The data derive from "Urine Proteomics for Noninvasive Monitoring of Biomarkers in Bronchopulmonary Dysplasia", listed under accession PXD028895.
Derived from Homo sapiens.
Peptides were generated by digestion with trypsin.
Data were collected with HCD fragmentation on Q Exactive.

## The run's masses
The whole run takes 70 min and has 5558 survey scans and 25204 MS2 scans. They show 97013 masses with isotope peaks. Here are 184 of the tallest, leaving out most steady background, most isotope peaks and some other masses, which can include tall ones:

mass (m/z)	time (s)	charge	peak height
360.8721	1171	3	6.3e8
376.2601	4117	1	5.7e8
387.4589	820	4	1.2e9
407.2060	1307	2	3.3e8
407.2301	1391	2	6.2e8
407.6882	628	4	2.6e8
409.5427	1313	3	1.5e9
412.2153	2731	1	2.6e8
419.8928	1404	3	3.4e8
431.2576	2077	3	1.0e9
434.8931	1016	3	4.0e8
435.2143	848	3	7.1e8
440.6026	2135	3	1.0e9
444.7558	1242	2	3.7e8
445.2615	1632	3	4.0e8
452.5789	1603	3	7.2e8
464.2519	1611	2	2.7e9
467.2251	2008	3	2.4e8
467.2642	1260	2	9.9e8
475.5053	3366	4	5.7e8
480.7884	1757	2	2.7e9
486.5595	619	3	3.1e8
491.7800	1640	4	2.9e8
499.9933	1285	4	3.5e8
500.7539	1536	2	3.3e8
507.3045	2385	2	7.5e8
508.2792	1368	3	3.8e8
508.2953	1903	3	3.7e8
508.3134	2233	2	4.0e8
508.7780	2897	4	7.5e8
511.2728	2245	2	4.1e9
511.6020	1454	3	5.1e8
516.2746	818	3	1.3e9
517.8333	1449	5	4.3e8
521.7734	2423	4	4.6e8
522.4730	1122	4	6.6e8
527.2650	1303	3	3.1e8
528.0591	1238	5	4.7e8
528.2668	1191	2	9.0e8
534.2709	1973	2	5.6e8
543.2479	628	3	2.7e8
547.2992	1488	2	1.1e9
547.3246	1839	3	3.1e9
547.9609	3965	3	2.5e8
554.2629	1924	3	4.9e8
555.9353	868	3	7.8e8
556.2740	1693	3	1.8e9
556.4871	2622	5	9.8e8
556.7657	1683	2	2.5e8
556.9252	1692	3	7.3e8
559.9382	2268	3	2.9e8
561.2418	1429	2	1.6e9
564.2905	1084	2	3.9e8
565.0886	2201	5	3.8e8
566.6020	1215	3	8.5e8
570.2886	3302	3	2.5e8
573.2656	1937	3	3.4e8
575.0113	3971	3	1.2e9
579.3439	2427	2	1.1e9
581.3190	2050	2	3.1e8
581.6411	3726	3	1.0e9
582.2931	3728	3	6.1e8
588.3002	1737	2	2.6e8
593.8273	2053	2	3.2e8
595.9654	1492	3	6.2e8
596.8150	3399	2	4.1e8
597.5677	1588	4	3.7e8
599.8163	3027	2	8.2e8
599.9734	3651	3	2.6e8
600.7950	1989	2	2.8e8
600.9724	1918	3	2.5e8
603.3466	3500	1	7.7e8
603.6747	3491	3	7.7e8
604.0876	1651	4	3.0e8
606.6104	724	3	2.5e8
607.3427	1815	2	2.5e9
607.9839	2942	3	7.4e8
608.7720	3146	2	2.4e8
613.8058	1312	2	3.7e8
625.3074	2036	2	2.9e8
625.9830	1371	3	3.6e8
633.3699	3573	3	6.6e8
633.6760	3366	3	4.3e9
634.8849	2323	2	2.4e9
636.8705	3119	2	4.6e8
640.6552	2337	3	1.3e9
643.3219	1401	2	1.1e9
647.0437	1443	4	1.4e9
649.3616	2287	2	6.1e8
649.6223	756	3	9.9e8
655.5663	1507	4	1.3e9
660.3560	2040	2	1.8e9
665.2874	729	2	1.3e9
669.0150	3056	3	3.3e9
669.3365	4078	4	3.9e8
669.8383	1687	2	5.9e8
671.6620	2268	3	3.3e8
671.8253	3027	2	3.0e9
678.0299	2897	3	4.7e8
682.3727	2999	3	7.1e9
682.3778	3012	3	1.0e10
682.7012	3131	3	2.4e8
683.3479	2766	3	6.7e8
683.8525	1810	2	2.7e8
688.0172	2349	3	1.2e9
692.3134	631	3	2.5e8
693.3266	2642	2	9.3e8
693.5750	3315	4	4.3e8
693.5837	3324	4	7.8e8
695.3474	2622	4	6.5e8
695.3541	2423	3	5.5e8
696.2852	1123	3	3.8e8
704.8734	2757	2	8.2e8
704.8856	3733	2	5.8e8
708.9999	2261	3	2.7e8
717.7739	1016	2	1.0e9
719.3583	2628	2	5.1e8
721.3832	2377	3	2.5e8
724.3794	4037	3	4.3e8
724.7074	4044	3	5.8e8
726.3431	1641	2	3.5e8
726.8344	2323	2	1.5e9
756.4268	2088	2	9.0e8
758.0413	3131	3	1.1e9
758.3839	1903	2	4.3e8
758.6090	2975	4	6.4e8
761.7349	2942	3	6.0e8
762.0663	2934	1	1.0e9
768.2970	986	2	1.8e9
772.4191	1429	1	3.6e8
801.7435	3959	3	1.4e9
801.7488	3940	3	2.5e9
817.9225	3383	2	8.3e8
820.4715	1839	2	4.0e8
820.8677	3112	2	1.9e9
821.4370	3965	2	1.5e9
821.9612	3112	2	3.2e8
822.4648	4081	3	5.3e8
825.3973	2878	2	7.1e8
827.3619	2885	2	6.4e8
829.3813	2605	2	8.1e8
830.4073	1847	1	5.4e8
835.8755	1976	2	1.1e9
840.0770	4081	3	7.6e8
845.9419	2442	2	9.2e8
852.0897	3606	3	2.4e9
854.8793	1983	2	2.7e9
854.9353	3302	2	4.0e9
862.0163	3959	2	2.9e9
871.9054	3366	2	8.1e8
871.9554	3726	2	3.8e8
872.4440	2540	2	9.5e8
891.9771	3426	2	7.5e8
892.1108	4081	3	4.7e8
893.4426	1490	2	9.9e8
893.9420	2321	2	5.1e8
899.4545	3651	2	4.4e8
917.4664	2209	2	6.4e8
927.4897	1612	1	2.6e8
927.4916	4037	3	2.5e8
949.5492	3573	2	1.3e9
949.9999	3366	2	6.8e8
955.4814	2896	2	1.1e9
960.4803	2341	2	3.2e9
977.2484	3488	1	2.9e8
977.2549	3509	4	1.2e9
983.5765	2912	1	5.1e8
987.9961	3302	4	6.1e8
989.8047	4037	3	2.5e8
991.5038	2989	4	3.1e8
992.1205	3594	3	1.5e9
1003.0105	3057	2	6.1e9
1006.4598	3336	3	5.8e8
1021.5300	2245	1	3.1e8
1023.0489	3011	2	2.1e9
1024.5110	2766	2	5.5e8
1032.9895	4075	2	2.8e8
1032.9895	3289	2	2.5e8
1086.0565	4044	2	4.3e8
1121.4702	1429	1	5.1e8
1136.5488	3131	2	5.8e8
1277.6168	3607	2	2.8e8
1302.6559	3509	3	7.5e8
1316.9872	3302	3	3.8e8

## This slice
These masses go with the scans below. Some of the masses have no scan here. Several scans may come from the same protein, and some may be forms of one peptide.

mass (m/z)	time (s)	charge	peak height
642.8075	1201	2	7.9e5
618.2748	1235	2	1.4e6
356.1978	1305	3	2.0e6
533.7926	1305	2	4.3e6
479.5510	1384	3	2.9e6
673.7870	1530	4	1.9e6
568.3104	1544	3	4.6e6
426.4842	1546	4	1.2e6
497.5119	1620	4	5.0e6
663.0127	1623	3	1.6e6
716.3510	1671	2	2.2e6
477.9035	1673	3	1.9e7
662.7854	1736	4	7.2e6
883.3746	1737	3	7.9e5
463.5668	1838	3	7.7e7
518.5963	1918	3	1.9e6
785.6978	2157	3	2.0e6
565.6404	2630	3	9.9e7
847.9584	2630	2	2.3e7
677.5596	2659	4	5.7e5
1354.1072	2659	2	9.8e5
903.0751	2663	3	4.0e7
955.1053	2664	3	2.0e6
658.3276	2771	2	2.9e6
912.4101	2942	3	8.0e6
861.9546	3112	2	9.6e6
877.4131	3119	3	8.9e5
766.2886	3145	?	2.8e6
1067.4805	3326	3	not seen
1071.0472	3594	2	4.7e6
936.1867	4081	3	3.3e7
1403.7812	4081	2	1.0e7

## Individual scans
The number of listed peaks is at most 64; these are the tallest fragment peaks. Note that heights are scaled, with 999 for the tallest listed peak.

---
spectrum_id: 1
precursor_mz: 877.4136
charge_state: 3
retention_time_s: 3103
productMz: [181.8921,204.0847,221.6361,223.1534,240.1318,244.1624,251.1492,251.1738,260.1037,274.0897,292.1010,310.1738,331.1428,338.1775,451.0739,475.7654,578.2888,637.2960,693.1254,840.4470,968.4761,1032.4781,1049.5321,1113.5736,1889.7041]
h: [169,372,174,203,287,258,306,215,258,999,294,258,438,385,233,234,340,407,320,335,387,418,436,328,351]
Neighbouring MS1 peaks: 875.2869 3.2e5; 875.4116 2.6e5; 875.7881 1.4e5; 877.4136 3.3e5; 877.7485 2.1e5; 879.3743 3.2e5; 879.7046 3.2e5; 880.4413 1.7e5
Putative IDs: unidentified

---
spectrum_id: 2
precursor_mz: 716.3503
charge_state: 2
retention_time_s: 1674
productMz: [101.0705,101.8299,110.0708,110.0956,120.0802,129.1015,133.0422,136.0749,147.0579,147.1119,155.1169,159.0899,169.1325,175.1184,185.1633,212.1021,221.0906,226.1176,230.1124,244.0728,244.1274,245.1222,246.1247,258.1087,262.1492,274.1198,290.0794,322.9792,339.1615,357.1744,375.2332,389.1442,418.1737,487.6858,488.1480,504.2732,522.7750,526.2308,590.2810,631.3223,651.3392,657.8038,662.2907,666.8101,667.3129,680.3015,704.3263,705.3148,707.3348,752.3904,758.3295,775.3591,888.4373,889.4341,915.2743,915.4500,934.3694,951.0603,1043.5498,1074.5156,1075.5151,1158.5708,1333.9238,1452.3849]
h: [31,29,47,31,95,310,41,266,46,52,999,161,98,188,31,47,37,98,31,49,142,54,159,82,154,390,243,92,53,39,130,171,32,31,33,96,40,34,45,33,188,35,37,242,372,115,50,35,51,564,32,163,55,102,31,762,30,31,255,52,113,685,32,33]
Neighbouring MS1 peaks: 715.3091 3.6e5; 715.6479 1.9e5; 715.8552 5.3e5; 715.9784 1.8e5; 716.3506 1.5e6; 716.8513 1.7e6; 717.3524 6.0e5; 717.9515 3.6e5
Putative IDs:
1) [Carbamyl]-VMDKYTFELSR [0.45]
Peak identities: 120.0802 [Imm-F], 136.0749 [Imm-Y], 175.1184 [y1], 244.1274 [int DK], 245.1222 [y2-NH3], 246.1247 [a2], 262.1492 [y2], 274.1198 [b2], 375.2332 [y3], 389.1442 [b3], 504.2732 [y4], 651.3392 [y5], 662.2907 [b5-H2O], 680.3015 [b5], 707.3348 [precursor-H2O^2], 752.3904 [y6], 915.4500 [y7], 1043.5498 [y8], 1158.5708 [y9]

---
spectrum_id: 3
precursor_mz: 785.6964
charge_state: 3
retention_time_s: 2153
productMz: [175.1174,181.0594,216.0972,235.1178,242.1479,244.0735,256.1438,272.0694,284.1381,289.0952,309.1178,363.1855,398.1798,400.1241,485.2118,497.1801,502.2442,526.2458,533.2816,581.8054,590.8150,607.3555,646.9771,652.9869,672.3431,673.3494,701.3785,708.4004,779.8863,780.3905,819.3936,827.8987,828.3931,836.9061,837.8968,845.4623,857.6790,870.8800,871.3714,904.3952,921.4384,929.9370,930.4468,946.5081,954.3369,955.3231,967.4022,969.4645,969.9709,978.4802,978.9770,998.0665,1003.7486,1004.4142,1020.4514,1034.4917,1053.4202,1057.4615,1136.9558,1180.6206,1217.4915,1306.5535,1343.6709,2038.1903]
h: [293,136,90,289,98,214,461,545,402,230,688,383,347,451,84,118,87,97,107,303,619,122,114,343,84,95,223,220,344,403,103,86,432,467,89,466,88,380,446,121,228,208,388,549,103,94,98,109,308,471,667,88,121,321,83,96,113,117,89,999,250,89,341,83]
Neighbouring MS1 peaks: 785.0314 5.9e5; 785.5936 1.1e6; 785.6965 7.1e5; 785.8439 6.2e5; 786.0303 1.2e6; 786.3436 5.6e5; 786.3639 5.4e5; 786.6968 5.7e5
Putative IDs:
1) [Gln->pyro-Glu]-QC[Carbamidomethyl]QPWNSQYPHTHTFTALR [0.99]
Peak identities: 175.1174 [y1], 216.0972 [int SQ], 235.1178 [int PH], 244.0735 [a2], 256.1438 [int PW-CO], 272.0694 [b2], 284.1381 [int PW], 289.0952 [int C[Carbamidomethyl]Q], 398.1798 [int PWN], 400.1241 [b3], 485.2118 [int PWNS], 497.1801 [b4], 533.2816 [y9-H2O^2], 581.8054 [y10-H2O^2], 590.8150 [y10^2], 607.3555 [y5], 672.3431 [y11^2], 708.4004 [y6], 779.8863 [y13^2], 780.3905 [y13^2 13C], 827.8987 [y14-H2O^2], 828.3931 [y14-NH3^2], 836.9061 [y14^2], 845.4623 [y7], 921.4384 [y15-NH3^2], 929.9370 [y15^2], 930.4468 [y15^2 13C], 946.5081 [y8], 969.4645 [y16-H2O^2], 969.9709 [y16-NH3^2], 978.4802 [y16^2], 978.9770 [y16^2 13C], 1180.6206 [y10], 1343.6709 [y11]

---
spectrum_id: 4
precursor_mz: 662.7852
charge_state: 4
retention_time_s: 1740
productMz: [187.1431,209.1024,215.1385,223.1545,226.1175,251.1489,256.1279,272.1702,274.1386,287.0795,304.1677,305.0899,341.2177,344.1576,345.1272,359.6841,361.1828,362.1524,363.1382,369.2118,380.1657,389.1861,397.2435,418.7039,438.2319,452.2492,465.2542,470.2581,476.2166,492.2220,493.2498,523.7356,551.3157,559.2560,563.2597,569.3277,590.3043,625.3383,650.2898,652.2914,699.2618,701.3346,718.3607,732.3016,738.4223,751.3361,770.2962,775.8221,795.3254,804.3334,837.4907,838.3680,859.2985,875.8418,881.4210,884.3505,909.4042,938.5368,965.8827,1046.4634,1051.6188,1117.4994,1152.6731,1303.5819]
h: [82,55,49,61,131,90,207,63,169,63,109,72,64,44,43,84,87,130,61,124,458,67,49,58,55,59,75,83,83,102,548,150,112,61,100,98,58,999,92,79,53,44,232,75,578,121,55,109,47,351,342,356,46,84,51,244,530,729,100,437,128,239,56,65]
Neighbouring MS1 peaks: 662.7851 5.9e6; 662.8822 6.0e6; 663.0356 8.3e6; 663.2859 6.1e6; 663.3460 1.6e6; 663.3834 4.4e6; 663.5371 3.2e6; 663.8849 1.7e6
Putative IDs:
1) NQHIPQYC[Carbamidomethyl]GSC[Carbamidomethyl]WAHASTSAMADR [0.99]
Peak identities: 209.1024 [int AH], 223.1545 [int HI-CO], 226.1175 [int PQ], 251.1489 [int HI], 287.0795 [int C[Carbamidomethyl]GS-H2O], 305.0899 [int C[Carbamidomethyl]GS], 344.1576 [y3-NH3], 359.6841 [b6^2], 361.1828 [y3], 362.1524 [b3-H2O], 363.1382 [b3-NH3], 380.1657 [b3], 465.2542 [a4], 492.2220 [y4], 493.2498 [b4], 523.7356 [y10^2], 559.2560 [y11^2], 563.2597 [y5], 590.3043 [b5], 650.2898 [y6], 652.2914 [y12^2], 701.3346 [b6-NH3], 718.3607 [b6], 732.3016 [y13^2], 751.3361 [y7], 775.8221 [y14^2], 795.3254 [y15-H2O^2], 804.3334 [y15^2], 838.3680 [y8], 875.8418 [y16-NH3^2], 881.4210 [b7], 884.3505 [y16^2], 909.4042 [y9], 965.8827 [y17^2], 1046.4634 [y10], 1117.4994 [y11], 1303.5819 [y12]
Likely also present: TATITVLPQQPR [z=2] - 272.1702 [y2], 274.1386 [b3], 625.3383 [y5], 738.4223 [y6], 837.4907 [y7], 938.5368 [y8], 1051.6188 [y9], 1152.6731 [y10]

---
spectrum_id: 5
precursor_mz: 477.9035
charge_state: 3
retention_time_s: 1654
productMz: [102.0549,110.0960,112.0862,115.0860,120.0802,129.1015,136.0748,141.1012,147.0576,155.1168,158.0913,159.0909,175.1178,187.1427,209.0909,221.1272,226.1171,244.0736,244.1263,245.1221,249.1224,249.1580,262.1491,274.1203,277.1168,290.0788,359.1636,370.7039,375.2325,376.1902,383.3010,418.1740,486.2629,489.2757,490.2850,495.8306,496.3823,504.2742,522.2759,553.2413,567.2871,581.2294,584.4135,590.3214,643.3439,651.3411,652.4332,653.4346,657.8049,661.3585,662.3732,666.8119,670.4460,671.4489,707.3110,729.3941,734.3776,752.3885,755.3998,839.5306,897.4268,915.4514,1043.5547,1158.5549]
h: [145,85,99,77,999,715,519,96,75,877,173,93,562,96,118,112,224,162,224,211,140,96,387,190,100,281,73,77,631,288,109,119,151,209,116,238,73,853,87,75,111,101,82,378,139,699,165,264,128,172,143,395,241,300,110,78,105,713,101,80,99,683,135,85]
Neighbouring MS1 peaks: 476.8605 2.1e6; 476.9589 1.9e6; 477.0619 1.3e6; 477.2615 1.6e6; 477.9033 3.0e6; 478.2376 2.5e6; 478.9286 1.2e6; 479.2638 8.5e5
Putative IDs:
1) [Carbamyl]-VMDKYTFELSR [0.80]
Peak identities: 102.0549 [Imm-E], 112.0862 [Imm-R-NH3], 115.0860 [a1], 120.0802 [Imm-F], 136.0748 [Imm-Y], 158.0913 [y1-NH3], 175.1178 [y1], 221.1272 [int TF-CO], 244.1263 [y4-NH3^2], 245.1221 [y2-NH3], 249.1224 [int TF], 262.1491 [y2], 274.1203 [b2], 277.1168 [int FE], 375.2325 [y3], 486.2629 [y4-H2O], 504.2742 [y4], 522.2759 [y8^2], 651.3411 [y5], 734.3776 [y6-H2O], 752.3885 [y6], 915.4514 [y7], 1043.5547 [y8]

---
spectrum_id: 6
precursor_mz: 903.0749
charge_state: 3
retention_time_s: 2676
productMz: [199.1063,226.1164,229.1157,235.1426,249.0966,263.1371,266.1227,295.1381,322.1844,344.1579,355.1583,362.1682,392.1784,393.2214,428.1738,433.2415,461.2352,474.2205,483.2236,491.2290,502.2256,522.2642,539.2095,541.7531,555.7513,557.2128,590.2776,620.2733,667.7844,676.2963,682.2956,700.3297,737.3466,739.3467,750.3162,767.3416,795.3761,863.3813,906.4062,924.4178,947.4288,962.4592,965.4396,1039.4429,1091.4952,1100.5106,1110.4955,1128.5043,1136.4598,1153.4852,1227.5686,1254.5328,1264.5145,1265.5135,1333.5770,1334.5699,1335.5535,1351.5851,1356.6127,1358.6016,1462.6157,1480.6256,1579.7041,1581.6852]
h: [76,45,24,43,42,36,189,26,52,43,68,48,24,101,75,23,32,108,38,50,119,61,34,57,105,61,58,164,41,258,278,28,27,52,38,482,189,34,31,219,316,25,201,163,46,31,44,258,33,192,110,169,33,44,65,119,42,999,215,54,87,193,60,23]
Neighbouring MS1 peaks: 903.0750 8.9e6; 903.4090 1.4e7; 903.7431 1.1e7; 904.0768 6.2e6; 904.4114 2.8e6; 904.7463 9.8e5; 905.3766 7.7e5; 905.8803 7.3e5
Putative IDs:
1) HQPQEFPTYVEPTNDEIC[Carbamidomethyl]EAFR [0.99]
Peak identities: 199.1063 [int PT], 226.1164 [int QP], 229.1157 [int VE], 235.1426 [int YV-CO], 249.0966 [b2-NH3], 263.1371 [int YV], 266.1227 [b2], 322.1844 [y2], 344.1579 [int PTY-H2O], 355.1583 [int PQE], 362.1682 [int PTY], 392.1784 [int YVE], 393.2214 [y3], 428.1738 [int PTND], 461.2352 [int PTYV], 474.2205 [b8-H2O^2], 483.2236 [b8^2], 491.2290 [b4], 502.2256 [int PQEF], 522.2642 [y4], 555.7513 [b9-H2O^2], 557.2128 [int PTNDE], 590.2776 [int PTYVE], 620.2733 [b5], 667.7844 [y11-NH3^2], 676.2963 [y11^2], 682.2956 [y5], 700.3297 [int PQEFPT], 739.3467 [a6], 750.3162 [b6-NH3], 767.3416 [b6], 795.3761 [y6], 906.4062 [y7-H2O], 924.4178 [y7], 947.4288 [b8-H2O], 965.4396 [b8], 1039.4429 [y8], 1100.5106 [a9], 1110.4955 [b9-H2O], 1128.5043 [b9], 1136.4598 [y9-NH3], 1153.4852 [y9], 1227.5686 [b10], 1254.5328 [y10], 1333.5770 [y11-H2O], 1334.5699 [y11-NH3], 1351.5851 [y11], 1356.6127 [b11], 1462.6157 [y12-H2O], 1480.6256 [y12], 1579.7041 [y13]

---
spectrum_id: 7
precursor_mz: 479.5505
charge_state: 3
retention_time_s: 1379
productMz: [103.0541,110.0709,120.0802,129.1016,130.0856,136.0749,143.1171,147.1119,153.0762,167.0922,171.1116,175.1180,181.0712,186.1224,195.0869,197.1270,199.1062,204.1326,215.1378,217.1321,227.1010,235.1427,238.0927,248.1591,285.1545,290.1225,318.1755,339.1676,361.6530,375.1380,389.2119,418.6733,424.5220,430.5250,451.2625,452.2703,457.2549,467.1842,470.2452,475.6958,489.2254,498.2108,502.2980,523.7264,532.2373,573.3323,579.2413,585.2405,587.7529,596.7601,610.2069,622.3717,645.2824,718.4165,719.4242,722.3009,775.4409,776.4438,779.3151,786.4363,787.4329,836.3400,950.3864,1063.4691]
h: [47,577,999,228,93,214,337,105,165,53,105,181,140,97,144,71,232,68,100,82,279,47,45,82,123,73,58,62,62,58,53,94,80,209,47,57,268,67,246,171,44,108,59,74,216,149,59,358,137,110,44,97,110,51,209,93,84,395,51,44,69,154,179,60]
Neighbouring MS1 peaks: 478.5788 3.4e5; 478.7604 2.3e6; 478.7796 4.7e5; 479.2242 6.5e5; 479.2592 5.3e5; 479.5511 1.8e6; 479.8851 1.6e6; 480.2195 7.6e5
Putative IDs:
1) FPELNGGHSYC[Carbamidomethyl]R [0.99]
Peak identities: 110.0709 [Imm-H], 120.0802 [Imm-F], 136.0749 [Imm-Y], 167.0922 [int GH-CO], 175.1180 [y1], 195.0869 [int GH], 199.1062 [int PE-CO], 217.1321 [a2], 227.1010 [int PE], 361.6530 [y5^2], 418.6733 [y7^2], 430.5250 [y11^3], 467.1842 [y8-NH3^2], 475.6958 [y8^2], 498.2108 [y3], 523.7264 [y9-NH3^2], 532.2373 [y9^2], 585.2405 [y4], 587.7529 [y10-H2O^2], 596.7601 [y10^2], 645.2824 [y11^2], 722.3009 [y5], 779.3151 [y6], 836.3400 [y7], 950.3864 [y8], 1063.4691 [y9]
Likely also present: GINVALANGK [z=2] - 147.1119 [y1], 171.1116 [b2], 204.1326 [y2], 285.1545 [b3], 318.1755 [y3], 389.2119 [y4], 502.2980 [y5], 573.3323 [y6]

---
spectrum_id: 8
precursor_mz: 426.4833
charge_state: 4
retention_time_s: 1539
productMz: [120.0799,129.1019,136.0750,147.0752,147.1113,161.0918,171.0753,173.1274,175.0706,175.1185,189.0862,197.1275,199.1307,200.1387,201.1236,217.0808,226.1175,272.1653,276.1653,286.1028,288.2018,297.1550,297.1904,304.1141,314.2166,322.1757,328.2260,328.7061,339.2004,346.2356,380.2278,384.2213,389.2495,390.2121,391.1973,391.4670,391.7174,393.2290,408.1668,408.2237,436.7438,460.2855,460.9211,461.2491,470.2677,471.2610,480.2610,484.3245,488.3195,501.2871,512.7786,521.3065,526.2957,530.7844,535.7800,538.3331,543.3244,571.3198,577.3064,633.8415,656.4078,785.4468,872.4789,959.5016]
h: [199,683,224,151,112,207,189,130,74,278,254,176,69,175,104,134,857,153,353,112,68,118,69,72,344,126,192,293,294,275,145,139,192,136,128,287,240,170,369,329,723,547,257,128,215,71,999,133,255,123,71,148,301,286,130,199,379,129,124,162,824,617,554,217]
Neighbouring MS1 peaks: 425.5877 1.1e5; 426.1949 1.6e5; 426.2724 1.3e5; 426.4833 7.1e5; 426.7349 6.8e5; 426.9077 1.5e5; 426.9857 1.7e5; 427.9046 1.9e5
Putative IDs:
1) EKTKLGSSSEIEVPAK [0.85]
Peak identities: 129.1019 [y1-H2O], 147.1113 [y1], 199.1307 [y4-NH3^2], 201.1236 [y2-NH3], 272.1653 [y5^2], 328.7061 [y6^2], 384.2213 [y7-H2O^2], 393.2290 [y7^2], 436.7438 [y8^2], 470.2677 [b4-NH3], 471.2610 [y9-H2O^2], 480.2610 [y9^2], 526.2957 [y5-NH3], 543.3244 [y5], 656.4078 [y6], 785.4468 [y7], 872.4789 [y8], 959.5016 [y9]

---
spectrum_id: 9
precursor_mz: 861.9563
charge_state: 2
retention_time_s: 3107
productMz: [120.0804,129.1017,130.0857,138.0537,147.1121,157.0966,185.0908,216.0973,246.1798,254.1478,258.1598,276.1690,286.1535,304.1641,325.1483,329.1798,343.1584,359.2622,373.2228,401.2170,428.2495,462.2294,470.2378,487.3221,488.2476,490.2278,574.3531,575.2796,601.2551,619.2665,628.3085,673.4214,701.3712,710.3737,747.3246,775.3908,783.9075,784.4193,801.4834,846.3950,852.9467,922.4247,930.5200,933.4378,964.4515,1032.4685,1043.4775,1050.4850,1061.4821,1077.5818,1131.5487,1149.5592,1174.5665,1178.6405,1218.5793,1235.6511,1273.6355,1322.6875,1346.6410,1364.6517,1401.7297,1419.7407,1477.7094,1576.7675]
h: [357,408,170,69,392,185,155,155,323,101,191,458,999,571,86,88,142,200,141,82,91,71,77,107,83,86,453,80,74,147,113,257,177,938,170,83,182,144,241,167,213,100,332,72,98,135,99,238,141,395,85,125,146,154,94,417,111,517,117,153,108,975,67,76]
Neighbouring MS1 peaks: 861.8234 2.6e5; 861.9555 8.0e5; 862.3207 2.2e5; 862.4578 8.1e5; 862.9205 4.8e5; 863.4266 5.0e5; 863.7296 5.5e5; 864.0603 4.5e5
Putative IDs:
1) [Formyl]-KFPSGTFEQVSQLVK [0.90]
Peak identities: 120.0804 [Imm-F], 129.1017 [a1], 130.0857 [y1-NH3], 147.1121 [y1], 157.0966 [b1], 185.0908 [int PS], 216.0973 [int SQ], 246.1798 [y2], 276.1690 [a2], 286.1535 [b2-H2O], 304.1641 [b2], 329.1798 [int SQL], 343.1584 [int PSGT], 359.2622 [y3], 373.2228 [a3], 401.2170 [b3], 428.2495 [int VSQL], 470.2378 [b4-H2O], 487.3221 [y4], 488.2476 [b4], 490.2278 [int PSGTF], 574.3531 [y5], 575.2796 [b10^2], 619.2665 [int PSGTFE], 628.3085 [b6-H2O], 673.4214 [y6], 701.3712 [y13-H2O^2], 710.3737 [y13^2], 783.9075 [y14^2], 801.4834 [y7], 852.9467 [precursor-H2O^2], 922.4247 [b8], 930.5200 [y8], 1032.4685 [b9-H2O], 1050.4850 [b9], 1077.5818 [y9], 1131.5487 [b10-H2O], 1149.5592 [b10], 1178.6405 [y10], 1218.5793 [b11-H2O], 1235.6511 [y11], 1322.6875 [y12], 1346.6410 [b12-H2O], 1364.6517 [b12], 1401.7297 [y13-H2O], 1419.7407 [y13]

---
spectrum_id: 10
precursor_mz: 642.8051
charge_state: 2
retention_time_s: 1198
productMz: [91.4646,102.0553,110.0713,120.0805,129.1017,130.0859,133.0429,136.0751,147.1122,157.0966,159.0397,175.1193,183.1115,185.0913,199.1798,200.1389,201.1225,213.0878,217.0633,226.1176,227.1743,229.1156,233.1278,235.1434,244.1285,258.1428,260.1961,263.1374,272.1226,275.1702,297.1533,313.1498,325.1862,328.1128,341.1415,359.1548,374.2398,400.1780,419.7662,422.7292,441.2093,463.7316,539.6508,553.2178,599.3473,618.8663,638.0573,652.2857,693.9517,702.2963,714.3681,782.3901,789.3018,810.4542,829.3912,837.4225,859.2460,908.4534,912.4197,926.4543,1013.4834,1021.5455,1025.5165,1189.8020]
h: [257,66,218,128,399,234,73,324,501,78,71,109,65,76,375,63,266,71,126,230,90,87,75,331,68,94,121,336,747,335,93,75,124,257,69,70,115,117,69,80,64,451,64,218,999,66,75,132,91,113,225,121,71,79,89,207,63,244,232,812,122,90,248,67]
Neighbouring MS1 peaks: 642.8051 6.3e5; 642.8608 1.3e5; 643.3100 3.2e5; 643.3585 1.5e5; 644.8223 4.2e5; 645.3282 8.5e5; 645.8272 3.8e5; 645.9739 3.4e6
Putative IDs:
1) [Carbamyl]-DLSPDDPQVQK [0.85]
Peak identities: 129.1017 [y1-H2O], 130.0859 [y1-NH3], 147.1122 [y1], 157.0966 [int SP-CO], 159.0397 [b1], 183.1115 [int LS-H2O], 185.0913 [int SP], 201.1225 [int LS], 213.0878 [int PD], 226.1176 [int PQ], 244.1285 [a2], 258.1428 [y2-NH3], 272.1226 [b2], 275.1702 [y2], 325.1862 [int PQV], 328.1128 [int PDD], 341.1415 [b3-H2O], 359.1548 [b3], 374.2398 [y3], 463.7316 [y8^2], 553.2178 [b5-H2O], 599.3473 [y5], 714.3681 [y6], 829.3912 [y7], 908.4534 [y8-H2O], 926.4543 [y8], 1013.4834 [y9]

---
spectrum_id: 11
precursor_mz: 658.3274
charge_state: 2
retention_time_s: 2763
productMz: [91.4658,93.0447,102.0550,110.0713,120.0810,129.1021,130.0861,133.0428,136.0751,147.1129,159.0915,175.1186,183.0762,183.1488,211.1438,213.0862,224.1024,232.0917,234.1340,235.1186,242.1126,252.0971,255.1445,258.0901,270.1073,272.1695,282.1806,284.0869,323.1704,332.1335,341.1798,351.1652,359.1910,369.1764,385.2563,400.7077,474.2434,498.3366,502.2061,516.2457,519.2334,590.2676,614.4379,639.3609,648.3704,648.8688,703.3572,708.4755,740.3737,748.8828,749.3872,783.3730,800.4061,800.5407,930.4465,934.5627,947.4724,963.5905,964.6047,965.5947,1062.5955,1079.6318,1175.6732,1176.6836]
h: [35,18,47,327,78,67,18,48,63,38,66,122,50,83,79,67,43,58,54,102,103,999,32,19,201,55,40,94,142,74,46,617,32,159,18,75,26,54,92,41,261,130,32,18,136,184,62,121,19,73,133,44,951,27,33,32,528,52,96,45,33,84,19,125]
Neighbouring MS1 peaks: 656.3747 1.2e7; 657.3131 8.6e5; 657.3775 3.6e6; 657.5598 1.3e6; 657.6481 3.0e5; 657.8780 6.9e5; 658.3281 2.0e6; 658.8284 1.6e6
Putative IDs:
1) [Formyl]-GPSVFPLAPC[Carbamidomethyl]SR [0.90]
Peak identities: 120.0810 [Imm-F], 133.0428 [Imm-C(cam)], 175.1186 [y1], 183.0762 [b2], 183.1488 [int PL-CO], 211.1438 [int PL], 242.1126 [a3], 252.0971 [b3-H2O], 258.0901 [int PC[Carbamidomethyl]], 270.1073 [b3], 282.1806 [int PLA], 341.1798 [a4], 351.1652 [b4-H2O], 369.1764 [b4], 400.7077 [y7^2], 474.2434 [y8^2], 502.2061 [y4-NH3], 516.2457 [b5], 519.2334 [y4], 590.2676 [y5], 703.3572 [y6], 783.3730 [y7-NH3], 800.4061 [y7], 930.4465 [y8-NH3], 947.4724 [y8]

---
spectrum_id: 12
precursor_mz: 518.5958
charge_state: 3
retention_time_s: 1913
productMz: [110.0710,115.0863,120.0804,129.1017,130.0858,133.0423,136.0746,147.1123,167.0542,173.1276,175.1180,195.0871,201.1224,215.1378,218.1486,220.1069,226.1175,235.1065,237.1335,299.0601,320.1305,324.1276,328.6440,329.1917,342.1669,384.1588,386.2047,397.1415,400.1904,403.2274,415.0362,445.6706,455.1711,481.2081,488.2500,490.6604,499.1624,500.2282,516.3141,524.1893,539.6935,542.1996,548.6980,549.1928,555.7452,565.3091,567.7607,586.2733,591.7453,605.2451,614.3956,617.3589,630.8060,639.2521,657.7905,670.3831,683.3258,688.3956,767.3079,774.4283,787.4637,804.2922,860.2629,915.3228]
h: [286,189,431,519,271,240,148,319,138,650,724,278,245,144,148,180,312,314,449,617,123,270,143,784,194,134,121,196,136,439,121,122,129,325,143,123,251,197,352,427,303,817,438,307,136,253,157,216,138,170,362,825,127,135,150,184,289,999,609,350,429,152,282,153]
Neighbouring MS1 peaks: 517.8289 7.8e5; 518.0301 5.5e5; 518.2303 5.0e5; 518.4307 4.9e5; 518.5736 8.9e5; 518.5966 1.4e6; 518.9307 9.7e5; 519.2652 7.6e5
Putative IDs:
1) GHEMSPQVATLIDR [0.99]
Peak identities: 110.0710 [Imm-H], 175.1180 [y1], 195.0871 [b2], 320.1305 [b6^2], 324.1276 [b3], 384.1588 [b7^2], 386.2047 [y3-NH3], 403.2274 [y3], 455.1711 [b4], 516.3141 [y4], 524.1893 [b5-H2O], 542.1996 [b5], 567.7607 [b11-NH3^2], 617.3589 [y5], 639.2521 [b6], 670.3831 [y6-H2O], 688.3956 [y6], 767.3079 [b7], 787.4637 [y7]

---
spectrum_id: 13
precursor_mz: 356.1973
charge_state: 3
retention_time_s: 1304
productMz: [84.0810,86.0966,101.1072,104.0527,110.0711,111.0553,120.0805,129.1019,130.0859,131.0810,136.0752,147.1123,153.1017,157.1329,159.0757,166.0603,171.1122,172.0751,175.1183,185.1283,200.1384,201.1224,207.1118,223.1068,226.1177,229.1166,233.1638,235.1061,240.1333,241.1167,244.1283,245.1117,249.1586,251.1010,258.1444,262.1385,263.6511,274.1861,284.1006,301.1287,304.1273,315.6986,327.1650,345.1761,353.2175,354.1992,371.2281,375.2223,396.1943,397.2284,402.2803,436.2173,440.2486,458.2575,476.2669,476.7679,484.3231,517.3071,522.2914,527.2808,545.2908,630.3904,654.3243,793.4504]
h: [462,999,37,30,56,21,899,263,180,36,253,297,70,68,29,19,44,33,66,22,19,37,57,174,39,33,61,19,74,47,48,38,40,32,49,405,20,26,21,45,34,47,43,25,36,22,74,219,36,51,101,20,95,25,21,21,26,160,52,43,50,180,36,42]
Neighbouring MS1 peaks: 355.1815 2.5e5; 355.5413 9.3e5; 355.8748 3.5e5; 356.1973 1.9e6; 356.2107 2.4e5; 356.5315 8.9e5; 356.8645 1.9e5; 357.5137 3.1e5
Putative IDs:
1) KELSSFIDK [0.99]
Peak identities: 84.0810 [Imm-K-NH3], 86.0966 [Imm-L/I], 101.1072 [a1], 120.0805 [Imm-F], 129.1019 [y1-H2O], 130.0859 [y1-NH3], 147.1123 [y1], 201.1224 [int LS], 207.1118 [int SF-CO], 229.1166 [int ID], 235.1061 [int SF], 240.1333 [b2-H2O], 241.1167 [b2-NH3], 244.1283 [y2-H2O], 245.1117 [y2-NH3], 258.1444 [b2], 262.1385 [y2], 353.2175 [b3-H2O], 354.1992 [b3-NH3], 371.2281 [b3], 375.2223 [y3], 440.2486 [b4-H2O], 458.2575 [b4], 522.2914 [y4], 527.2808 [b5-H2O], 545.2908 [b5]
Likely also present: LASYLDKVR [z=3] - 175.1183 [y1], 185.1283 [b2], 274.1861 [y2], 402.2803 [y3], 517.3071 [y4], 630.3904 [y5], 793.4504 [y6]

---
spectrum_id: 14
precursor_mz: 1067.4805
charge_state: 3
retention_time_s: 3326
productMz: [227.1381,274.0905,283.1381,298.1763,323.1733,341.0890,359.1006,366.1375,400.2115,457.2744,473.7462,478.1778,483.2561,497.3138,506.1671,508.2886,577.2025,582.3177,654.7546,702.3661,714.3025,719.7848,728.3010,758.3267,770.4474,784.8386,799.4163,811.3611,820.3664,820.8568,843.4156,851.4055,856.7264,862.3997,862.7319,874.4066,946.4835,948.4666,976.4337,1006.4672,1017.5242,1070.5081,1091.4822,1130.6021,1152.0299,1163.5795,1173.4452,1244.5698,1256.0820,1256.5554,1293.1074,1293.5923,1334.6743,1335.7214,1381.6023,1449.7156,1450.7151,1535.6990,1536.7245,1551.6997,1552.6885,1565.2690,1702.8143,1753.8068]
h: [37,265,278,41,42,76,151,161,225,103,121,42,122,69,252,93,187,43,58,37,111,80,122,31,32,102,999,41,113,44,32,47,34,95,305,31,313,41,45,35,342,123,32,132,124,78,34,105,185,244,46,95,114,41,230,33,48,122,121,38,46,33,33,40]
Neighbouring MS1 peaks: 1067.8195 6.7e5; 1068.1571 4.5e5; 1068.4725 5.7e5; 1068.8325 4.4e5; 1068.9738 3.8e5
Putative IDs:
1) C[Carbamidomethyl]SQ[Ammonia-loss]FAIPSLC[Carbamidomethyl]HYAFPYC[Carbamidomethyl]DETSSVPKPR [0.40]
Peak identities: 341.0890 [b3-H2O], 359.1006 [b3], 497.3138 [y4], 506.1671 [b4], 577.2025 [b5], 770.4474 [y7], 1256.0820 [y21^2], 1535.6990 [y13], 1753.8068 [y15]

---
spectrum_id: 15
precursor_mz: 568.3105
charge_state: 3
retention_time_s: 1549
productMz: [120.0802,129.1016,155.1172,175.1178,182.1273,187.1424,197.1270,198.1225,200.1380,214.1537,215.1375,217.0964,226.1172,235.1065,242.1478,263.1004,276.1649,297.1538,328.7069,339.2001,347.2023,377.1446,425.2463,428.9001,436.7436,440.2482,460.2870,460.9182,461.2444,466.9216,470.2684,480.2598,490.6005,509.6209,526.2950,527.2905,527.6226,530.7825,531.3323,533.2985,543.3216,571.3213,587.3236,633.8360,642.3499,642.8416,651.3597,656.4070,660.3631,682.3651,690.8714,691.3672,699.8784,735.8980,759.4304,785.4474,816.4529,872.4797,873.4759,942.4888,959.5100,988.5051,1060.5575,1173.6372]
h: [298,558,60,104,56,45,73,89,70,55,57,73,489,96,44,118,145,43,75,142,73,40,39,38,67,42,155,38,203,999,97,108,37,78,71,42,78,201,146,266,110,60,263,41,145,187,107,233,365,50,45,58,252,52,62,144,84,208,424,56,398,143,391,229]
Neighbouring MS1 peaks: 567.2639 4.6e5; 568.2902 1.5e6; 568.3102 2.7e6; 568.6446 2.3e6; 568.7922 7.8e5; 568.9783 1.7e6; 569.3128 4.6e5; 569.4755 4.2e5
Same neutral mass as scan 8, at another charge and at about the same time. The peaks in common include scan 8's y5, y6, y6^2, y7, y8, y8^2, y9 and y9^2.
Putative IDs:
1) EKTKLGSSSEIEVPAK [0.90]
Peak identities: 328.7069 [y6^2], 436.7436 [y8^2], 470.2684 [b4-NH3], 480.2598 [y9^2], 526.2950 [y5-NH3], 543.3216 [y5], 656.4070 [y6], 785.4474 [y7], 872.4797 [y8], 942.4888 [y9-NH3], 959.5100 [y9]

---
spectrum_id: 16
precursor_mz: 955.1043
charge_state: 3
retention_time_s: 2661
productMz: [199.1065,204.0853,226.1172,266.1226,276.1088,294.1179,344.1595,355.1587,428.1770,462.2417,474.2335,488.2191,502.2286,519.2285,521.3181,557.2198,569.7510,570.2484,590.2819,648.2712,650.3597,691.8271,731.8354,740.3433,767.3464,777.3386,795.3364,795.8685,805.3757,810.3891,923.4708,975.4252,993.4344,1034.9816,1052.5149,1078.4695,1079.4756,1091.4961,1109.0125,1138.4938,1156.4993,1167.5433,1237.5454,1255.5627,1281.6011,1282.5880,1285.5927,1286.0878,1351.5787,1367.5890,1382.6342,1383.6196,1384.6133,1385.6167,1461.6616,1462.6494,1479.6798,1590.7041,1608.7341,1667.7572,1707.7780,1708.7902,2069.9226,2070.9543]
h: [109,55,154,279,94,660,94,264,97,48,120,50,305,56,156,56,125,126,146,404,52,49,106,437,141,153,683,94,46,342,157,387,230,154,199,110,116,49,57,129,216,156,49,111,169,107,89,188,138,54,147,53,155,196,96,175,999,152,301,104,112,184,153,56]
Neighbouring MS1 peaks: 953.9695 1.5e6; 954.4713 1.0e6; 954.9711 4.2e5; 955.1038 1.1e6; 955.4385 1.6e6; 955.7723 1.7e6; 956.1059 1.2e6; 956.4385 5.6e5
Putative IDs:
1) [Formyl]-HQPQEFPTYVEPTNDEIC[Carbamidomethyl]EAFRK [0.80]
Peak identities: 199.1065 [int PT], 226.1172 [int QP], 266.1226 [a2], 276.1088 [b2-H2O], 294.1179 [b2], 355.1587 [int PQE], 428.1770 [int PTND], 462.2417 [y7^2], 488.2191 [b8-H2O^2], 502.2286 [int PQEF], 519.2285 [b4], 521.3181 [y4], 557.2198 [int PTNDE], 569.7510 [b9-H2O^2], 570.2484 [b9-NH3^2], 590.2819 [int PTYVE], 648.2712 [b5], 650.3597 [y5], 691.8271 [y11^2], 731.8354 [y12-NH3^2], 740.3433 [y12^2], 767.3464 [a6], 777.3386 [b6-H2O], 795.3364 [b6], 795.8685 [y13-H2O^2], 810.3891 [y6], 923.4708 [y7], 975.4252 [b8-H2O], 993.4344 [b8], 1034.9816 [y17^2], 1052.5149 [y8], 1138.4938 [b9-H2O], 1156.4993 [b9], 1167.5433 [y9], 1237.5454 [b10-H2O], 1255.5627 [b10], 1281.6011 [y10], 1285.5927 [y21^2], 1286.0878 [y21^2 13C], 1367.5890 [b11-NH3], 1382.6342 [y11], 1384.6133 [b11], 1385.6167 [b11 13C], 1461.6616 [y12-H2O], 1462.6494 [y12-NH3], 1479.6798 [y12], 1590.7041 [y13-H2O], 1608.7341 [y13], 1707.7780 [y14], 1708.7902 [y14 13C]

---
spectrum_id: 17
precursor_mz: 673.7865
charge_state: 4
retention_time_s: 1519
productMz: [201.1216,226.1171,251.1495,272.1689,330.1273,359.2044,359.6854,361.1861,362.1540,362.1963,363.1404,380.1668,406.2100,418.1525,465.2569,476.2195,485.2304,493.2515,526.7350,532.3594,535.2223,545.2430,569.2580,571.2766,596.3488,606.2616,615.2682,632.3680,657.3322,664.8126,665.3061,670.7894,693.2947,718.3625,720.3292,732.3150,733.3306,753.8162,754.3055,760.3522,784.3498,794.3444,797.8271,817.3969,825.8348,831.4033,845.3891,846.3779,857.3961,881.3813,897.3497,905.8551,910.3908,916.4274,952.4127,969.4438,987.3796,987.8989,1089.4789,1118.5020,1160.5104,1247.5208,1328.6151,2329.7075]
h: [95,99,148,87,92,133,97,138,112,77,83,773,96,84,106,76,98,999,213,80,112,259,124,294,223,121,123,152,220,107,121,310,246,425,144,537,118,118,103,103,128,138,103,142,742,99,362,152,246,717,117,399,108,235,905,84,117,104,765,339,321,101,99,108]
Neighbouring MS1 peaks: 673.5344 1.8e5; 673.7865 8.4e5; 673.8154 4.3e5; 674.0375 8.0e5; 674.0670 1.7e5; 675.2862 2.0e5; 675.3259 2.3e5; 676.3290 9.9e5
Putative IDs:
1) NQHIPQYC[Carbamidomethyl]GSC[Carbamidomethyl]WAHASTS[Formyl]AM[Oxidation]ADR [0.10]
2) NQHIPQYC[Carbamidomethyl]GSC[Carbamidomethyl]WAHAS[Formyl]TSAM[Oxidation]ADR [0.10]
3) NQHIPQYC[Carbamidomethyl]GSC[Carbamidomethyl]WAHAST[Formyl]SAM[Oxidation]ADR [0.10]
Peak identities, taking the likeliest candidate: 359.6854 [b6^2], 361.1861 [y3], 362.1540 [b3-H2O], 363.1404 [b3-NH3], 380.1668 [b3], 418.1525 [int C[Carbamidomethyl]WA], 465.2569 [a4], 476.2195 [b4-NH3], 493.2515 [b4], 718.3625 [b6], 754.3055 [y13^2], 797.8271 [y14^2]

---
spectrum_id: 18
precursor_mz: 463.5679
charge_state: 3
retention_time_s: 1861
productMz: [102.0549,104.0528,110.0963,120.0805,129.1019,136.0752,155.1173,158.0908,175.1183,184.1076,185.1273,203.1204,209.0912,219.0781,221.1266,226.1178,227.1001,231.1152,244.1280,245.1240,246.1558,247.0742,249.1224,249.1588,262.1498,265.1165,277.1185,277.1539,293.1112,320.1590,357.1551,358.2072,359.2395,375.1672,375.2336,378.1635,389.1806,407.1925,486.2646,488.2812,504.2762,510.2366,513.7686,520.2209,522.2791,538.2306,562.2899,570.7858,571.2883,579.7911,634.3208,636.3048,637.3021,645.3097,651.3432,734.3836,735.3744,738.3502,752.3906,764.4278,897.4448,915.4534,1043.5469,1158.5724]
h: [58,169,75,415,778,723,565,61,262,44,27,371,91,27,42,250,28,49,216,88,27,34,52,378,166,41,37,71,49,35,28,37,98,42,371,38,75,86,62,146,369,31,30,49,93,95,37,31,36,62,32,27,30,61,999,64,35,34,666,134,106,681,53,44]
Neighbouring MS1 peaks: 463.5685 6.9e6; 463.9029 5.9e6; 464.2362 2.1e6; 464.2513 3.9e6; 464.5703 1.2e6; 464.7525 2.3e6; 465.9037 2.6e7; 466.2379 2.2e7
Putative IDs:
1) VMDKYTFELSR [0.99]
Peak identities: 102.0549 [Imm-E], 104.0528 [Imm-M], 120.0805 [Imm-F], 136.0752 [Imm-Y], 158.0908 [y1-NH3], 175.1183 [y1], 203.1204 [a2], 219.0781 [int MD-CO], 221.1266 [int TF-CO], 231.1152 [b2], 244.1280 [y4-NH3^2], 245.1240 [y2-NH3], 247.0742 [int MD], 249.1224 [int TF], 262.1498 [y2], 265.1165 [int YT], 277.1185 [int FE], 358.2072 [y3-NH3], 375.1672 [int MDK], 375.2336 [y3], 378.1635 [int TFE], 407.1925 [int DKY], 486.2646 [y4-H2O], 504.2762 [y4], 513.7686 [y8-NH3^2], 522.2791 [y8^2], 538.2306 [int MDKY], 570.7858 [y9-H2O^2], 571.2883 [y9-H2O^2 13C], 579.7911 [y9^2], 634.3208 [y5-NH3], 636.3048 [y10-H2O^2], 637.3021 [b5], 645.3097 [y10^2], 651.3432 [y5], 734.3836 [y6-H2O], 738.3502 [b6], 752.3906 [y6], 897.4448 [y7-H2O], 915.4534 [y7], 1043.5469 [y8], 1158.5724 [y9]

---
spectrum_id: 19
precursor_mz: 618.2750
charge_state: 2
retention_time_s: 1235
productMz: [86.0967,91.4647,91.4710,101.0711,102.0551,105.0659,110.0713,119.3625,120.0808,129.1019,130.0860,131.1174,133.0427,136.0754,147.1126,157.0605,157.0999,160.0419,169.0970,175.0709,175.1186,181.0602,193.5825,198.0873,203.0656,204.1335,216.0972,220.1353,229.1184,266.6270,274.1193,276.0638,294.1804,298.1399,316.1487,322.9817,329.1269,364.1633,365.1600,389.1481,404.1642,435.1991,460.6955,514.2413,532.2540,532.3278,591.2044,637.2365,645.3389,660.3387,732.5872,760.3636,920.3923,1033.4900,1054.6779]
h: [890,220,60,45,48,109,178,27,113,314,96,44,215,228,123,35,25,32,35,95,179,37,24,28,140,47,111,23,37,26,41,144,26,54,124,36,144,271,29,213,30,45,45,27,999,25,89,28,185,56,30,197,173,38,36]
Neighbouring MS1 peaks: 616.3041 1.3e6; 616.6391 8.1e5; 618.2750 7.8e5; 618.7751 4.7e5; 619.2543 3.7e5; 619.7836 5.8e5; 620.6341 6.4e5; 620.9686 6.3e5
Putative IDs:
1) SDLC[Carbamidomethyl]DIPAC[Carbamidomethyl]GK [0.99]
Peak identities: 86.0967 [Imm-L/I], 129.1019 [y1-H2O], 130.0860 [y1-NH3], 133.0427 [Imm-C(cam)], 147.1126 [y1], 169.0970 [int PA], 175.0709 [a2], 203.0656 [b2], 204.1335 [y2], 229.1184 [int DL], 266.6270 [y5^2], 274.1193 [int LC[Carbamidomethyl]], 276.0638 [int C[Carbamidomethyl]D], 298.1399 [b3-H2O], 316.1487 [b3], 329.1269 [int PAC[Carbamidomethyl]], 364.1633 [y3], 389.1481 [int DLC[Carbamidomethyl]], 435.1991 [y4], 460.6955 [y8^2], 532.2540 [y5], 591.2044 [b5], 645.3389 [y6], 760.3636 [y7], 920.3923 [y8], 1033.4900 [y9]

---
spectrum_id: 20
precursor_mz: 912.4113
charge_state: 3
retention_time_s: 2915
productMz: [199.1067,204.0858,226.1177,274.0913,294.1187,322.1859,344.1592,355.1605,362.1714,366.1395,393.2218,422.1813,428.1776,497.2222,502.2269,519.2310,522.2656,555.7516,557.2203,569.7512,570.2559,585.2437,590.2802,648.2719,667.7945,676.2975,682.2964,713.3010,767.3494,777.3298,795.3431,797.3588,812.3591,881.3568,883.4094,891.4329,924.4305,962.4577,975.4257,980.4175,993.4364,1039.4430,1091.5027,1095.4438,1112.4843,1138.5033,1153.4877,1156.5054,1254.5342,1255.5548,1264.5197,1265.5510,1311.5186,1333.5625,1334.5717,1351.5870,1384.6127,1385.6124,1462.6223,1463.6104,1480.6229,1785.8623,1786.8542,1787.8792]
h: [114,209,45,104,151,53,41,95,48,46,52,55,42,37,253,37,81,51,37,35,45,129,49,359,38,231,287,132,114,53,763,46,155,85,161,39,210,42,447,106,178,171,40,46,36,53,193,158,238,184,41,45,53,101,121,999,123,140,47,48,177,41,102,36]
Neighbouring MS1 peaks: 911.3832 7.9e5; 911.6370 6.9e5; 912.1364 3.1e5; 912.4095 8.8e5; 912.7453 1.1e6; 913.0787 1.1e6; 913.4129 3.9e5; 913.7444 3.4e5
Compared with scan 6, the neutral mass is about 28.01 Da heavier. Shared peaks include that scan's y5, y7, y8, y9, y10, y11, y11^2 and y12. Shifted by that mass, divided by the ion's charge: that scan's b4 to 519.2310, b5 to 648.2719, b6 to 795.3431, b8 to 993.4364, b8^2 to 497.2222.
Putative IDs:
1) [Formyl]-HQPQEFPTYVEPTNDEIC[Carbamidomethyl]EAFR [0.85]
Peak identities: 199.1067 [int PT], 226.1177 [int QP], 294.1187 [b2], 322.1859 [y2], 344.1592 [int PTY-H2O], 355.1605 [int PQE], 362.1714 [int PTY], 393.2218 [y3], 428.1776 [int PTND], 497.2222 [b8^2], 502.2269 [int PQEF], 519.2310 [b4], 522.2656 [y4], 557.2203 [int PTNDE], 569.7512 [b9-H2O^2], 570.2559 [b9-H2O^2 13C], 590.2802 [int PTYVE], 648.2719 [b5], 676.2975 [y11^2], 682.2964 [y5], 777.3298 [b6-H2O], 795.3431 [b6], 924.4305 [y7], 975.4257 [b8-H2O], 993.4364 [b8], 1039.4430 [y8], 1138.5033 [b9-H2O], 1153.4877 [y9], 1156.5054 [b9], 1254.5342 [y10], 1255.5548 [b10], 1333.5625 [y11-H2O], 1334.5717 [y11-NH3], 1351.5870 [y11], 1384.6127 [b11], 1385.6124 [b11 13C], 1462.6223 [y12-H2O], 1463.6104 [y12-NH3], 1480.6229 [y12]

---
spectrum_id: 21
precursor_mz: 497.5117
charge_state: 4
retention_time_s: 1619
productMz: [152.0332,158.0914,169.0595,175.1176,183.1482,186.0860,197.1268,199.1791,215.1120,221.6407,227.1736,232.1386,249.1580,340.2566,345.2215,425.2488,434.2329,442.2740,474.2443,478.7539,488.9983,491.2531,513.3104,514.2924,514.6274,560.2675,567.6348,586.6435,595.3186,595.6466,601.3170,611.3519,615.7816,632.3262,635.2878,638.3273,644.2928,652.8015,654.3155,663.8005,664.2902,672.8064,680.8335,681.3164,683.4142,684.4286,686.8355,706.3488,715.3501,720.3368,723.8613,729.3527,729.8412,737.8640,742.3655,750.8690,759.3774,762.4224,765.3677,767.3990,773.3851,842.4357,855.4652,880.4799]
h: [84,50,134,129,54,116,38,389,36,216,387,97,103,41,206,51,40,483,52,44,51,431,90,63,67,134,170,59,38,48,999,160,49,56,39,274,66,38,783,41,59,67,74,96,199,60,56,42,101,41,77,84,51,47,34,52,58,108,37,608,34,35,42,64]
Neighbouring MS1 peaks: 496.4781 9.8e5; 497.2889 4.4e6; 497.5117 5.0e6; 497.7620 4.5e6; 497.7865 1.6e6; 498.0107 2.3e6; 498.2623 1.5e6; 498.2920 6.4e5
Putative IDs:
1) GQTC[Carbamidomethyl]YRPLRGDGLAPLGR [0.99]
Peak identities: 158.0914 [a2], 169.0595 [b2-NH3], 175.1176 [y1], 186.0860 [b2], 215.1120 [y2-NH3], 221.6407 [y4^2], 232.1386 [y2], 345.2215 [y3], 425.2488 [y4-NH3], 442.2740 [y4], 513.3104 [y5], 514.2924 [y14^3], 514.6274 [y14^3 13C], 567.6348 [y15^3], 601.3170 [y16^3], 611.3519 [y12^2], 644.2928 [b11-NH3^2], 652.8015 [b11^2], 672.8064 [b12-NH3^2], 681.3164 [b12^2], 683.4142 [y7], 729.3527 [b13-NH3^2], 737.8640 [b13^2], 762.4224 [y14-NH3^2], 842.4357 [y15-NH3^2], 855.4652 [y9]

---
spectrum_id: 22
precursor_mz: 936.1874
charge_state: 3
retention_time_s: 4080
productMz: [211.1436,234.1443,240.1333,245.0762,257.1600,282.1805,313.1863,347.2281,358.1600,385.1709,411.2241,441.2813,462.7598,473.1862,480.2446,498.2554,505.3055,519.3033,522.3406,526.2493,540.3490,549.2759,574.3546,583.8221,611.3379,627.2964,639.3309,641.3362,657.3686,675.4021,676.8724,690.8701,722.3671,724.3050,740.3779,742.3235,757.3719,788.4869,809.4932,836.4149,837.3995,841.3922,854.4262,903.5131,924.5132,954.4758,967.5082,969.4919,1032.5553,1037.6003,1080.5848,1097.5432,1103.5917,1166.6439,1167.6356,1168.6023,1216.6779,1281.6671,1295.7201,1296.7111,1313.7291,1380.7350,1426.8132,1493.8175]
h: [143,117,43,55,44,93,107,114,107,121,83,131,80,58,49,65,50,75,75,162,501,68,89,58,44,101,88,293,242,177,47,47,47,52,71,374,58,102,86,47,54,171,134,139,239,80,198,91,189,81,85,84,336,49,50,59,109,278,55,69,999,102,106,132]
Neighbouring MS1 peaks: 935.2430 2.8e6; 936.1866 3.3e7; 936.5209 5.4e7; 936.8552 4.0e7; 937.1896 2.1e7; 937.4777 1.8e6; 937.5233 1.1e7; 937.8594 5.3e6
Putative IDs:
1) LAQKVPTADLEDVLPLAEDITNILSK [0.99]
Peak identities: 211.1436 [int LP], 234.1443 [y2], 245.0762 [int ED], 257.1600 [int QK], 282.1805 [int PLA], 313.1863 [b3], 347.2281 [y3], 358.1600 [int DLE], 385.1709 [int PTAD], 411.2241 [int PLAE], 441.2813 [b4], 462.7598 [b9^2], 473.1862 [int DLED], 498.2554 [int PTADL], 519.3033 [b10^2], 522.3406 [b5-H2O], 526.2493 [int PLAED], 540.3490 [b5], 574.3546 [y5], 583.8221 [b11^2], 627.2964 [int PTADLE], 639.3309 [int PLAEDI], 641.3362 [b12^2], 657.3686 [y12^2], 675.4021 [y6], 690.8701 [b13^2], 788.4869 [y7], 809.4932 [b8], 903.5131 [y8], 924.5132 [b9], 1032.5553 [y9], 1037.6003 [b10], 1103.5917 [y10], 1166.6439 [b11], 1216.6779 [y11], 1281.6671 [b12], 1295.7201 [y12-H2O], 1296.7111 [y12-NH3], 1313.7291 [y12], 1380.7350 [b13], 1426.8132 [y13], 1493.8175 [b14]

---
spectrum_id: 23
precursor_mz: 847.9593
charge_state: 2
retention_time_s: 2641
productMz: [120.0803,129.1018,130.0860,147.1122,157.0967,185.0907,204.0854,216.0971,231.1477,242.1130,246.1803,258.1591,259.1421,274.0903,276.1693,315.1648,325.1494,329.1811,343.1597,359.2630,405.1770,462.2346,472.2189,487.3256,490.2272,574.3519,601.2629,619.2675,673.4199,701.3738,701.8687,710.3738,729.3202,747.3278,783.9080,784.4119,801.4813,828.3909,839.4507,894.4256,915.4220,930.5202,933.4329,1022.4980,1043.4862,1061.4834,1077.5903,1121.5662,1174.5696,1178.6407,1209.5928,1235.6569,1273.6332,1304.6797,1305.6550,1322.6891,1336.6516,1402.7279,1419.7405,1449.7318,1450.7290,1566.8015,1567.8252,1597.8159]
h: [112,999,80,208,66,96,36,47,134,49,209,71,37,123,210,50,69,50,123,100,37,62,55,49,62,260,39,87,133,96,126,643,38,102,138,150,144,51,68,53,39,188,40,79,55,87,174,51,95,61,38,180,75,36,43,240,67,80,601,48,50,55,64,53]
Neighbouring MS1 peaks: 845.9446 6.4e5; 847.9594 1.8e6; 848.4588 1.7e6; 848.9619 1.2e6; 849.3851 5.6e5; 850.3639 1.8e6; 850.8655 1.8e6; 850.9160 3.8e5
Against scan 9, the neutral mass is about 27.99 Da lighter. The peaks in common include scan 9's y8, y9, y10, y11, y12, y13, y13^2 and y14^2. Moved by the same mass: scan 9's b2 to 276.1693, b8 to 894.4256, b9 to 1022.4980, b10 to 1121.5662, b12 to 1336.6516.
Putative IDs:
1) KFPSGTFEQVSQLVK [0.99]
Peak identities: 120.0803 [Imm-F], 129.1018 [y1-H2O], 130.0860 [y1-NH3], 147.1122 [y1], 157.0967 [int PS-CO], 185.0907 [int PS], 216.0971 [int SQ], 242.1130 [int PSG], 246.1803 [y2], 258.1591 [b2-H2O], 259.1421 [b2-NH3], 276.1693 [b2], 315.1648 [int QVS], 329.1811 [int SQL], 343.1597 [int PSGT], 359.2630 [y3], 405.1770 [int FEQ], 487.3256 [y4], 490.2272 [int PSGTF], 574.3519 [y5], 619.2675 [int PSGTFE], 673.4199 [y6], 701.3738 [y13-H2O^2], 701.8687 [y13-NH3^2], 710.3738 [y13^2], 783.9080 [y14^2], 784.4119 [y14^2 13C], 801.4813 [y7], 839.4507 [precursor-NH3^2], 894.4256 [b8], 930.5202 [y8], 1022.4980 [b9], 1077.5903 [y9], 1121.5662 [b10], 1178.6407 [y10], 1235.6569 [y11], 1304.6797 [y12-H2O], 1305.6550 [y12-NH3], 1322.6891 [y12], 1336.6516 [b12], 1402.7279 [y13-NH3], 1419.7405 [y13], 1449.7318 [b13], 1450.7290 [b13 13C], 1566.8015 [y14]

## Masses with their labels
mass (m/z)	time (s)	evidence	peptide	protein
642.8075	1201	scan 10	[Carbamyl]-DLSPDDPQVQK	CST6
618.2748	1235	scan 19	SDLC[Carbamidomethyl]DIPAC[Carbamidomethyl]GK	a variant or close relative of ROR1
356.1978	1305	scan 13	KELSSFIDK	GC
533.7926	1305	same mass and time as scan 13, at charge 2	KELSSFIDK	GC
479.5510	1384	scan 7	FPELNGGHSYC[Carbamidomethyl]R	ROR1
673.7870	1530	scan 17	NQHIPQYC[Carbamidomethyl]GSC[Carbamidomethyl]WAHASTS[Formyl]AM[Oxidation]ADR (only a guess)	CTSZ, if the peptide is right
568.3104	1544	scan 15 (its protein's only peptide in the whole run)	EKTKLGSSSEIEVPAK	APOOL (rests on one peptide)
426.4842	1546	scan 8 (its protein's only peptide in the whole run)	EKTKLGSSSEIEVPAK	APOOL (rests on one peptide)
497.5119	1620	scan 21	GQTC[Carbamidomethyl]YRPLRGDGLAPLGR	CTSZ
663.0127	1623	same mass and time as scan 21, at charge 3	GQTC[Carbamidomethyl]YRPLRGDGLAPLGR	CTSZ
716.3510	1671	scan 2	[Carbamyl]-VMDKYTFELSR (only a guess)	GC, if the peptide is right
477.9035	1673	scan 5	[Carbamyl]-VMDKYTFELSR (uncertain)	GC, if the peptide is right
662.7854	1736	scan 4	NQHIPQYC[Carbamidomethyl]GSC[Carbamidomethyl]WAHASTSAMADR	CTSZ
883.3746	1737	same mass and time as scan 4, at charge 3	NQHIPQYC[Carbamidomethyl]GSC[Carbamidomethyl]WAHASTSAMADR	CTSZ
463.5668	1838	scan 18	VMDKYTFELSR	GC
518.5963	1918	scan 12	GHEMSPQVATLIDR	a variant or close relative of MSLN
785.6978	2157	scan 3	[Gln->pyro-Glu]-QC[Carbamidomethyl]QPWNSQYPHTHTFTALR	ROR1
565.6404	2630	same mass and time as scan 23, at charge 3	KFPSGTFEQVSQLVK	GC
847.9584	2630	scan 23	KFPSGTFEQVSQLVK	GC
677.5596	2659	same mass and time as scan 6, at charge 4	HQPQEFPTYVEPTNDEIC[Carbamidomethyl]EAFR	GC
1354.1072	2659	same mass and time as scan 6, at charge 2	HQPQEFPTYVEPTNDEIC[Carbamidomethyl]EAFR	GC
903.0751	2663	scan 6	HQPQEFPTYVEPTNDEIC[Carbamidomethyl]EAFR	GC
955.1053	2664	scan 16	[Formyl]-HQPQEFPTYVEPTNDEIC[Carbamidomethyl]EAFRK (uncertain)	GC, if the peptide is right
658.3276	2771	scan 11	[Formyl]-GPSVFPLAPC[Carbamidomethyl]SR	IGHG2 (or a close relative)
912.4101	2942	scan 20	[Formyl]-HQPQEFPTYVEPTNDEIC[Carbamidomethyl]EAFR	GC
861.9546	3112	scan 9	[Formyl]-KFPSGTFEQVSQLVK	GC
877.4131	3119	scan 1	unknown	-
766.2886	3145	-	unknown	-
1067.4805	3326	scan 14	C[Carbamidomethyl]SQ[Ammonia-loss]FAIPSLC[Carbamidomethyl]HYAFPYC[Carbamidomethyl]DETSSVPKPR (only a guess)	ROR1, if the peptide is right
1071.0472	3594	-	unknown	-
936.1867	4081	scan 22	LAQKVPTADLEDVLPLAEDITNILSK	GC
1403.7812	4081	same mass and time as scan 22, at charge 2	LAQKVPTADLEDVLPLAEDITNILSK	GC

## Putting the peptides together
- Scans 3, 7 and 19: 3 peptides of Inactive tyrosine-protein kinase transmembrane receptor ROR1 (ROR1, Q01973) or of its close relatives. Scan 14 may belong here too.
- Scans 4 and 21: 2 peptides of Cathepsin Z (CTSZ, Q9UBR2). These scans cover residues 30-47 and 82-104 of its 303 residues. Scan 17 may belong here too.
- Scans 6, 9, 13, 18, 20, 22 and 23: 5 peptides of Vitamin D-binding protein (GC, P02774). These scans cover residues 51-65, 128-149, 239-264, 342-352 and 394-402 of its 474 residues. Scans 2, 5 and 16 may belong here too.